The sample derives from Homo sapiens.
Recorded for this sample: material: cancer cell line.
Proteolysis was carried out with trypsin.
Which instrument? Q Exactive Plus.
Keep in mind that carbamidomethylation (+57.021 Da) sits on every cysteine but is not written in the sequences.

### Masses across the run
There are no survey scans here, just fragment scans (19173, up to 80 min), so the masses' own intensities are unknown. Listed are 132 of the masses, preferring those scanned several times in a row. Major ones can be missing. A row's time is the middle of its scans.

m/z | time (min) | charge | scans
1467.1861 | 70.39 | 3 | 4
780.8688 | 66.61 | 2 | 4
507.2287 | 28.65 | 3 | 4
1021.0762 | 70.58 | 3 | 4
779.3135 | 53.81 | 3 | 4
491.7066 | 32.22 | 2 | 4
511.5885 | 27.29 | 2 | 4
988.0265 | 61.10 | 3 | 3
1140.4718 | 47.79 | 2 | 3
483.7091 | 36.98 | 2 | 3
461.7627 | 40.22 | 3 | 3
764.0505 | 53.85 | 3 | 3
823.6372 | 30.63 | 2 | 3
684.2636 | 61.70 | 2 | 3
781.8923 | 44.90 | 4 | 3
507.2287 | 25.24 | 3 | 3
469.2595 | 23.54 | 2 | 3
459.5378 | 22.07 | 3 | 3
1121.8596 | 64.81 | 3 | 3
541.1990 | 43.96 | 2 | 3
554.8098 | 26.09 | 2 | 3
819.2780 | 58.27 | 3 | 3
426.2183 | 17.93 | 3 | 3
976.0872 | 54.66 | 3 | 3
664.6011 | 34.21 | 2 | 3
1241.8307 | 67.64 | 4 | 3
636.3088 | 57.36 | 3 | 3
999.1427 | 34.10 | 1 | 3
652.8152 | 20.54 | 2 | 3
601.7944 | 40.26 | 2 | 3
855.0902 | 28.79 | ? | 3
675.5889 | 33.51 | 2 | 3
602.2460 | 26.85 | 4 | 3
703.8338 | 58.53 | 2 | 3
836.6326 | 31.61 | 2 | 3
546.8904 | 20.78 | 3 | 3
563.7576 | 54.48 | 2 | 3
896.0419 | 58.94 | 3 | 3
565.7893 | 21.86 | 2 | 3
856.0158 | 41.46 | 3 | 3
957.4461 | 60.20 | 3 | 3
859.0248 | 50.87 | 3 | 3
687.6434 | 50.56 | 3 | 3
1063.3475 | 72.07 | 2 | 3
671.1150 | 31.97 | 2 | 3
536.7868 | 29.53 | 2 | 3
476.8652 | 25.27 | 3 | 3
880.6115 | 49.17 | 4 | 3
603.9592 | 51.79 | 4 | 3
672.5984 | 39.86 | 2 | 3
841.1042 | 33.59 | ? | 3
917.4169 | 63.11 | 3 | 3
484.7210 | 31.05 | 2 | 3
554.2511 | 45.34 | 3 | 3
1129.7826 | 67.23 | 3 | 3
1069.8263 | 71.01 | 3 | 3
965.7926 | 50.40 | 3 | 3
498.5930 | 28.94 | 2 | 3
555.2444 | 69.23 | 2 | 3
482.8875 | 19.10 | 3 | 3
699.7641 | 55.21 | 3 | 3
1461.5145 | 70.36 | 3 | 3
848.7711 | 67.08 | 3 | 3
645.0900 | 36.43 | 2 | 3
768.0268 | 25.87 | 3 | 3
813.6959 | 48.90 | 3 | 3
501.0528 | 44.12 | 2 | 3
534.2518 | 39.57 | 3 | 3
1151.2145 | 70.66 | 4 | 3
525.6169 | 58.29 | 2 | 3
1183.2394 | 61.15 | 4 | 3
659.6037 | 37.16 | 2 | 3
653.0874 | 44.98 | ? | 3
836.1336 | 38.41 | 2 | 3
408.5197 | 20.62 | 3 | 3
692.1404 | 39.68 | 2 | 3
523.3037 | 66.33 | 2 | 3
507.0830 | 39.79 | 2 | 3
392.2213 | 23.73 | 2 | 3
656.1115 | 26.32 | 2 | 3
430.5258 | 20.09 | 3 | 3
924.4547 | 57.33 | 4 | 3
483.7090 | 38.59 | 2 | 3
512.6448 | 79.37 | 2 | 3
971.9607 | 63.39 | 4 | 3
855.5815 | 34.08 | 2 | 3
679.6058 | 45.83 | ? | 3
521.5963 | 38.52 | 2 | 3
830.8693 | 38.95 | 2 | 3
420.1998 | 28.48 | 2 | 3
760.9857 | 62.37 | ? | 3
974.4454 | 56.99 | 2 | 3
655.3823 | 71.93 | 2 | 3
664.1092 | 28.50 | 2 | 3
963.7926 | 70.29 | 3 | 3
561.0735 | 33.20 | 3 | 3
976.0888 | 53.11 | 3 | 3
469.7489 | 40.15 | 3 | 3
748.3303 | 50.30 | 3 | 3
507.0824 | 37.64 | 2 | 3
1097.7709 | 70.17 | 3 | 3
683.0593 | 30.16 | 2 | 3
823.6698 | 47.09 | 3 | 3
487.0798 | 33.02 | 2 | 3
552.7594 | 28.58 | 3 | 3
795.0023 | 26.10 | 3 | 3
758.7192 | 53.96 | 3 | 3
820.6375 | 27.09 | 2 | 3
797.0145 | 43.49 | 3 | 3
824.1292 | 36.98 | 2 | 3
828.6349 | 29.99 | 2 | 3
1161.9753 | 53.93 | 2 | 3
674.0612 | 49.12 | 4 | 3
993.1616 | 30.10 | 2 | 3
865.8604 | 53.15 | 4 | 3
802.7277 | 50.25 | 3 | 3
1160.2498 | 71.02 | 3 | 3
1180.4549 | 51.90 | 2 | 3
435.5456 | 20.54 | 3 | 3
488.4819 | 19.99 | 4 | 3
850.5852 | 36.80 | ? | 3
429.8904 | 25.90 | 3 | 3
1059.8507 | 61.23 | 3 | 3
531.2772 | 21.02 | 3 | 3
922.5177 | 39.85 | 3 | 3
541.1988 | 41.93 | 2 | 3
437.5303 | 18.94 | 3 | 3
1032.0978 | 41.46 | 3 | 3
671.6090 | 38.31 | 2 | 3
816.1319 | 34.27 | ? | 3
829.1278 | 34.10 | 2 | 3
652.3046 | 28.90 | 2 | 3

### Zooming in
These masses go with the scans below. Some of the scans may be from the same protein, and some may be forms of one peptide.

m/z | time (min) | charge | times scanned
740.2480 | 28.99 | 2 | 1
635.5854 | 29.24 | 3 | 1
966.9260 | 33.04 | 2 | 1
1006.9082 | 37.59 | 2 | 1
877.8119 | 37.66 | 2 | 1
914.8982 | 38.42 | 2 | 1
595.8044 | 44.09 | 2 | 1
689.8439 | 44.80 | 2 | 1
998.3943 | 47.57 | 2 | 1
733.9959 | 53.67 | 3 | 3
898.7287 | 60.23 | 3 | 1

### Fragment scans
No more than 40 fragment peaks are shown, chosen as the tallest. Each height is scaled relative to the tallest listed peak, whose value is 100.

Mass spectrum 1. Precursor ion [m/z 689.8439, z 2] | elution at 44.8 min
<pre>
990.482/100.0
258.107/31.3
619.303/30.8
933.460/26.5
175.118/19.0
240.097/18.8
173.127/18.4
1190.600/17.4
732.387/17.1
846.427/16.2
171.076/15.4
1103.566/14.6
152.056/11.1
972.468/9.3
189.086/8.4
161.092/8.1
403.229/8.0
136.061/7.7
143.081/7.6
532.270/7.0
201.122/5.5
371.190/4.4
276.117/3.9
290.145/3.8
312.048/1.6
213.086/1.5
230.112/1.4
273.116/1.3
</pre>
Peptide call: STSLGSNLSELDR, probability 0.99
Peak assignments: [(990.482, "y9+"), (258.107, "b3-H2O+"), (619.303, "y5+"), (933.460, "y8+"), (175.118, "y1+"), (173.127, "internal SL-CO"), (1190.600, "y11+"), (732.387, "y6+"), (846.427, "y7+"), (171.076, "b2-H2O+"), (1103.566, "y10+"), (972.468, "y9-H2O+"), (189.086, "b2+"), (161.092, "a2+"), (403.229, "y3+"), (532.270, "y4+"), (201.122, "internal SL"), (371.190, "b4-H2O+"), (276.117, "b3+"), (290.145, "y2+"), (273.116, "y2-NH3+")]

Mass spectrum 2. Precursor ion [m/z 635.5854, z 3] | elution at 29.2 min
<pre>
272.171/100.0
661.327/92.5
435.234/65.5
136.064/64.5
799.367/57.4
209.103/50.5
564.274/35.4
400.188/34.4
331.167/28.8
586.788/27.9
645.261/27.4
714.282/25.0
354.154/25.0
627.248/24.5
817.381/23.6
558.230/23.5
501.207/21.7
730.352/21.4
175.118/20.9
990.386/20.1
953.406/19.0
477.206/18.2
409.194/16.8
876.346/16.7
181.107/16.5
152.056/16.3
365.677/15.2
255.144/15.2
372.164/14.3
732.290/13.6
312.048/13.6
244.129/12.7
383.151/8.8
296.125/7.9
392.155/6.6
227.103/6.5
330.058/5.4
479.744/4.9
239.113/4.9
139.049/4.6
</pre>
Peptide call: HAYEGSSSGNSS[Phospho]PEYPR, probability 0.98
Peak assignments: [(272.171, "y2+"), (661.327, "y5+"), (435.234, "y3+"), (209.103, "b2+"), (564.274, "y4+"), (331.167, "y5++"), (645.261, "b6+"), (714.282, "b7-H2O+"), (354.154, "b3-H2O+"), (627.248, "b6-H2O+"), (817.381, "y7-H3PO4+"), (558.230, "b5+"), (501.207, "b4+"), (730.352, "y6-H3PO4+"), (175.118, "y1+"), (990.386, "b10+"), (409.194, "y7-H3PO4++"), (876.346, "b9+"), (181.107, "a2+"), (365.677, "y6-H3PO4++"), (255.144, "y2-NH3+"), (372.164, "b3+"), (732.290, "b7+"), (227.103, "internal PE")]

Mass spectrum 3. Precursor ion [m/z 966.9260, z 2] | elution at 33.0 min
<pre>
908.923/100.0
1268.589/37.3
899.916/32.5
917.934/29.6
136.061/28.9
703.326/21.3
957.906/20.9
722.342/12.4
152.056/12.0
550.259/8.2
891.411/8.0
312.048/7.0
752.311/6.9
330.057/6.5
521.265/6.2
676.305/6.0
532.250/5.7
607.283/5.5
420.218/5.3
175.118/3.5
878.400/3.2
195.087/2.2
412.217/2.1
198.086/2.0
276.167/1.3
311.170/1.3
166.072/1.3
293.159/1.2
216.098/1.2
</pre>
Peptide call: QSLTHGS[Phospho]SGYINSTGSTR, probability 0.45; alternatively QSLTHGSS[Phospho]GYINSTGSTR, probability 0.40
The peaks do not settle the modification site.
Peak assignments (best match): [(1268.589, "y13-H3PO4+"), (917.934, "precursor-H3PO4++"), (703.326, "y14-H3PO4++"), (957.906, "precursor-H2O++"), (722.342, "y7+"), (550.259, "b5-NH3+"), (752.311, "y14++"), (521.265, "y5+"), (607.283, "b6-NH3+"), (420.218, "y4+"), (175.118, "y1+"), (195.087, "internal HG"), (412.217, "b4-H2O+"), (198.086, "b2-H2O+"), (276.167, "y2+"), (311.170, "b3-H2O+"), (216.098, "b2+")]

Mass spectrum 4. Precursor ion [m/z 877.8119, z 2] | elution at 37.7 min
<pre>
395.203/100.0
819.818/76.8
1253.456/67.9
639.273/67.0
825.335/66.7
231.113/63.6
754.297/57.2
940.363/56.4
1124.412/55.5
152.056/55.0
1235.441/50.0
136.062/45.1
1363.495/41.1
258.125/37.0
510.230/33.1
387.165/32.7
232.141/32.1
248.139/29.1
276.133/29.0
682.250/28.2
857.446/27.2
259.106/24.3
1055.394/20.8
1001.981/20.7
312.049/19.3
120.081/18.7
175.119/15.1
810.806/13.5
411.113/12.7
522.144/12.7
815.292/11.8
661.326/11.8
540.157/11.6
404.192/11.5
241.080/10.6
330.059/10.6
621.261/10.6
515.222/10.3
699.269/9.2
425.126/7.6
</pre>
Peptide call: QFQES[Phospho]DDADEDYGR, probability 0.99
Peak assignments: [(395.203, "y3+"), (1253.456, "y11-H3PO4+"), (639.273, "y5+"), (825.335, "y7+"), (754.297, "y6+"), (940.363, "y8+"), (1124.412, "y10-H3PO4+"), (258.125, "b2-H2O+"), (510.230, "y4+"), (387.165, "b3-NH3+"), (232.141, "y2+"), (248.139, "a2+"), (276.133, "b2+"), (259.106, "b2-NH3+"), (1055.394, "y9+"), (120.081, "imm F"), (175.119, "y1+"), (404.192, "b3+"), (621.261, "y5-H2O+"), (515.222, "b4-H2O+")]

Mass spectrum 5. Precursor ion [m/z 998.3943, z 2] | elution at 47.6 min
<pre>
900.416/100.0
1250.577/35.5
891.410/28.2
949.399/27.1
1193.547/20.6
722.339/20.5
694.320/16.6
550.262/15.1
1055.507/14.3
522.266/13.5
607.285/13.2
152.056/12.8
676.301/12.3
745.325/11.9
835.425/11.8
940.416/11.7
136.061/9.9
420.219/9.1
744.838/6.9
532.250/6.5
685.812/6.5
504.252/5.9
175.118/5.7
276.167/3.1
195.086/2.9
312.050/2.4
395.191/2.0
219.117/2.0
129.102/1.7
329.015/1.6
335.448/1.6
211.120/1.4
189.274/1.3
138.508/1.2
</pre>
Peptide call: [Gln->pyro-Glu]-QSLTHGS[Phospho]S[Phospho]GYINSTGSTR, probability 0.90
Peak assignments: [(949.399, "precursor-H3PO4++"), (722.339, "y7+"), (550.262, "b5+"), (1055.507, "y10+"), (522.266, "a5+"), (607.285, "b6+"), (676.301, "b7-H3PO4+"), (835.425, "y8+"), (420.219, "y4+"), (532.250, "b5-H2O+"), (175.118, "y1+"), (276.167, "y2+"), (395.191, "b4-H2O+")]

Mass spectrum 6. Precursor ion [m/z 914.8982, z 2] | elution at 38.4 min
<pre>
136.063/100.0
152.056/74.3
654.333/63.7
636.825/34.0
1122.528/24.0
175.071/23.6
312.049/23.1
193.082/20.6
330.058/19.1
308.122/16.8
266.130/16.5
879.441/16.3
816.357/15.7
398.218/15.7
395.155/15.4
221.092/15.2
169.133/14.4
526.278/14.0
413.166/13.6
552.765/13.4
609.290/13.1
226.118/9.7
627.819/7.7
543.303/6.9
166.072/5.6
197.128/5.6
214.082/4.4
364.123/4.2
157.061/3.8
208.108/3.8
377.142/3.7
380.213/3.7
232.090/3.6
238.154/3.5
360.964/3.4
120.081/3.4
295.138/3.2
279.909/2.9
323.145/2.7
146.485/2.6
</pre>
Peptide call: FIHQQPQSSS[Phospho]PVYGSS, probability 0.35; alternatively FIHQQPQS[Phospho]SSPVYGSS, probability 0.30; alternatively FIHQQPQSS[Phospho]SPVYGSS, probability 0.25
The peaks do not settle the modification site.
Peak assignments (best match): [(654.333, "b5+"), (1122.528, "b10-H3PO4+"), (175.071, "y2-H2O+"), (193.082, "y2+"), (308.122, "internal YGS"), (879.441, "b7+"), (398.218, "b3+"), (395.155, "y4-H2O+"), (526.278, "b4+"), (413.166, "y4+"), (609.290, "y6+"), (380.213, "b3-H2O+"), (232.090, "y3-H2O+"), (120.081, "imm F")]

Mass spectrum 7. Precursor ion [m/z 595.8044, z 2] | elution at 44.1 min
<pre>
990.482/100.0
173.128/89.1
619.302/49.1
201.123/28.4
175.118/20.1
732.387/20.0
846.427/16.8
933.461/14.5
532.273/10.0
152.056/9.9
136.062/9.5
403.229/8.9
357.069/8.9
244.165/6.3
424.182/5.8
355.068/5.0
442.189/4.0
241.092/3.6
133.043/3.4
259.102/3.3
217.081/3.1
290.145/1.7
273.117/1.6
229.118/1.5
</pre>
Relative to scan 1, this peptide measures about 188.08 Da lighter. Shared peaks include scan 1's y2+, y3+, y4+, y5+, y6+, y7+, y8+ and y9+.
Peptide call: SLGSNLSELDR, probability 0.99
Peak assignments: [(990.482, "y9+"), (173.128, "a2+"), (619.302, "y5+"), (201.123, "b2+"), (175.118, "y1+"), (732.387, "y6+"), (846.427, "y7+"), (933.461, "y8+"), (532.273, "y4+"), (403.229, "y3+"), (442.189, "b5-NH3+"), (241.092, "internal GSN-H2O"), (259.102, "internal GSN"), (217.081, "internal SE"), (290.145, "y2+"), (273.117, "y2-NH3+"), (229.118, "internal LD")]

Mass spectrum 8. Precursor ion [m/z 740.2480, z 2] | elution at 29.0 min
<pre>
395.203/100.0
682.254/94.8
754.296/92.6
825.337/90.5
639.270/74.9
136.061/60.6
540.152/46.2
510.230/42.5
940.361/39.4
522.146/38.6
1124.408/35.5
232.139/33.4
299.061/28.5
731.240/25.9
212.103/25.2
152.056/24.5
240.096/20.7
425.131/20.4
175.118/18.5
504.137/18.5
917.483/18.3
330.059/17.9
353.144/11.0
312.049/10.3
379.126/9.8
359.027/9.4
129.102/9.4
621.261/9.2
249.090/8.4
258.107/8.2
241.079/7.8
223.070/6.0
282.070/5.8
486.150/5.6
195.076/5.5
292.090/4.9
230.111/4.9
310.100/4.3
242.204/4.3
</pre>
Relative to scan 4, the neutral mass is about 275.13 Da lighter. The peaks in common include that scan's y1+, y2+, y3+, y4+, y5+, y6+, y7+ and y8+.
Peptide call: QES[Phospho]DDADEDYGR, probability 0.99
Peak assignments: [(395.203, "y3+"), (754.296, "y6+"), (825.337, "y7+"), (639.270, "y5+"), (510.230, "y4+"), (940.361, "y8+"), (1124.408, "y10-H3PO4+"), (232.139, "y2+"), (731.240, "precursor-H2O++"), (240.096, "b2-H2O+"), (175.118, "y1+"), (621.261, "y5-H2O+"), (258.107, "b2+"), (241.079, "b2-NH3+"), (230.111, "a2+")]

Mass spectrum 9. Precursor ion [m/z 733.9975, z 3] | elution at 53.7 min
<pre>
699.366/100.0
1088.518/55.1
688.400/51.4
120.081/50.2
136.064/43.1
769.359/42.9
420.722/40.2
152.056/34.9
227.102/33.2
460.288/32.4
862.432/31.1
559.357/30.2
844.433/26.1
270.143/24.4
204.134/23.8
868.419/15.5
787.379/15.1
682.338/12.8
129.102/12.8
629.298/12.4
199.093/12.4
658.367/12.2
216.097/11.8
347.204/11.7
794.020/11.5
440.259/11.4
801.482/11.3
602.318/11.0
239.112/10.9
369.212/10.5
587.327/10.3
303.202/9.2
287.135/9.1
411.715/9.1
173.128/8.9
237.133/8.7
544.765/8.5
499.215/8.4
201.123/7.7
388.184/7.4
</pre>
Peptide call: SQATSPGQT[Phospho]N[Deamidated]GDSSLEVLATR, probability 0.80
Peak assignments: [(688.400, "y6+"), (460.288, "y4+"), (559.357, "y5+"), (216.097, "b2+"), (347.204, "y3+"), (801.482, "y7+"), (287.135, "b3+"), (388.184, "b4+")]
Further peaks fit a co-eluting peptide: HTFSGVASVES[Phospho]SSGEAFHVGK, 3+, precursor 734.00. Ions: y2+ 204.134, y3+ 303.202, y4+ 440.259, y5+ 587.327, y6+ 658.367, b8+ 787.379, y8+ 844.433

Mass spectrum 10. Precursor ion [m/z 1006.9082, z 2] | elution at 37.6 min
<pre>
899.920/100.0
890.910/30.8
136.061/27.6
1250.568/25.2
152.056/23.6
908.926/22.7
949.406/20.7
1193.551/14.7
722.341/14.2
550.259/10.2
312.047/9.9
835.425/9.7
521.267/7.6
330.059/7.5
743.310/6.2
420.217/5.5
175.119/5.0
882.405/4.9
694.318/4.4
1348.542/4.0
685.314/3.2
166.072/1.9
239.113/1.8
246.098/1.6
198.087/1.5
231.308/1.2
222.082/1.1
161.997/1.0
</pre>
Peptide call: QSLTHGS[Phospho]S[Phospho]GYINSTGSTR, probability 0.40; alternatively QSLTHGSS[Phospho]GY[Phospho]INSTGSTR, probability 0.35; alternatively QSLTHGS[Phospho]SGY[Phospho]INSTGSTR, probability 0.10
The peaks do not settle the modification site.
Peak assignments (best match): [(722.341, "y7+"), (550.259, "b5-NH3+"), (835.425, "y8+"), (521.267, "y5+"), (743.310, "y14-H3PO4++"), (420.217, "y4+"), (175.119, "y1+"), (1348.542, "y13-H3PO4+"), (198.087, "b2-H2O+")]

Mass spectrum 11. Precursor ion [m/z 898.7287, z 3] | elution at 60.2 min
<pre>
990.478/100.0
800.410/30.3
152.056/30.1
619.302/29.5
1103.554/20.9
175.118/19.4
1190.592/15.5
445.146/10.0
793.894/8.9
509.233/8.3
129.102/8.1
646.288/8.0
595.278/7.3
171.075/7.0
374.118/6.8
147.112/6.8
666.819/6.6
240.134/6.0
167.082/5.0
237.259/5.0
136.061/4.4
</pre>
Peptide call: QKS[Phospho]AEPS[Phospho]PTVMSTSLGSNLSELDR, probability 0.20; alternatively QKSAEPS[Phospho]PTVMS[Phospho]TSLGSNLSELDR, probability 0.15; alternatively QKSAEPS[Phospho]PT[Phospho]VMSTSLGSNLSELDR, probability 0.10
The peaks do not settle the modification site.
Peak assignments (best match): [(990.478, "y9+"), (619.302, "y5+"), (1103.554, "y10+"), (175.118, "y1+"), (1190.592, "y11+"), (240.134, "b2-NH3+")]

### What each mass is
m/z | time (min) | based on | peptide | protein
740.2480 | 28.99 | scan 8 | QES[Phospho]DDADEDYGR | NUCKS1
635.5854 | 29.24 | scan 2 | HAYEGSSSGNSS[Phospho]PEYPR | COL17A1
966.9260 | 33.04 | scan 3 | QSLTHGS[Phospho]SGYINSTGSTR (site uncertain) | COL17A1
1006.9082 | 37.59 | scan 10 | QSLTHGS[Phospho]S[Phospho]GYINSTGSTR (site uncertain) | COL17A1
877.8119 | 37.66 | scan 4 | QFQES[Phospho]DDADEDYGR | NUCKS1
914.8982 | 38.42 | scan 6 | FIHQQPQSSS[Phospho]PVYGSS (site uncertain) | PXN
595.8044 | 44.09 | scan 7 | SLGSNLSELDR | PXN
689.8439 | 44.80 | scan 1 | STSLGSNLSELDR | PXN
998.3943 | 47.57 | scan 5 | [Gln->pyro-Glu]-QSLTHGS[Phospho]S[Phospho]GYINSTGSTR | COL17A1
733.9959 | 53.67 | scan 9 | SQATSPGQT[Phospho]N[Deamidated]GDSSLEVLATR (uncertain) | PDLIM2, if the peptide is right
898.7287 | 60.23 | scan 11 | QKS[Phospho]AEPS[Phospho]PTVMSTSLGSNLSELDR (only a guess) | PXN, if the peptide is right

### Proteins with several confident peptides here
- Scans 1, 6 and 7: 3 peptides of Paxillin (PXN, P49023). These scans cover residues 76-91 and 135-147 of its 591 residues. Scan 11 may belong here too.
- Scans 2, 3, 5 and 10: 2 peptides of Collagen alpha-1(XVII) chain (COL17A1, Q9UMD9). These scans cover residues 55-72 and 107-123 of its 1497 residues.
- Scans 4 and 8: 2 peptides of Nuclear ubiquitous casein and cyclin-dependent kinase substrate 1 (NUCKS1, Q9H1E3). These scans cover residues 15-28 of its 243 residues.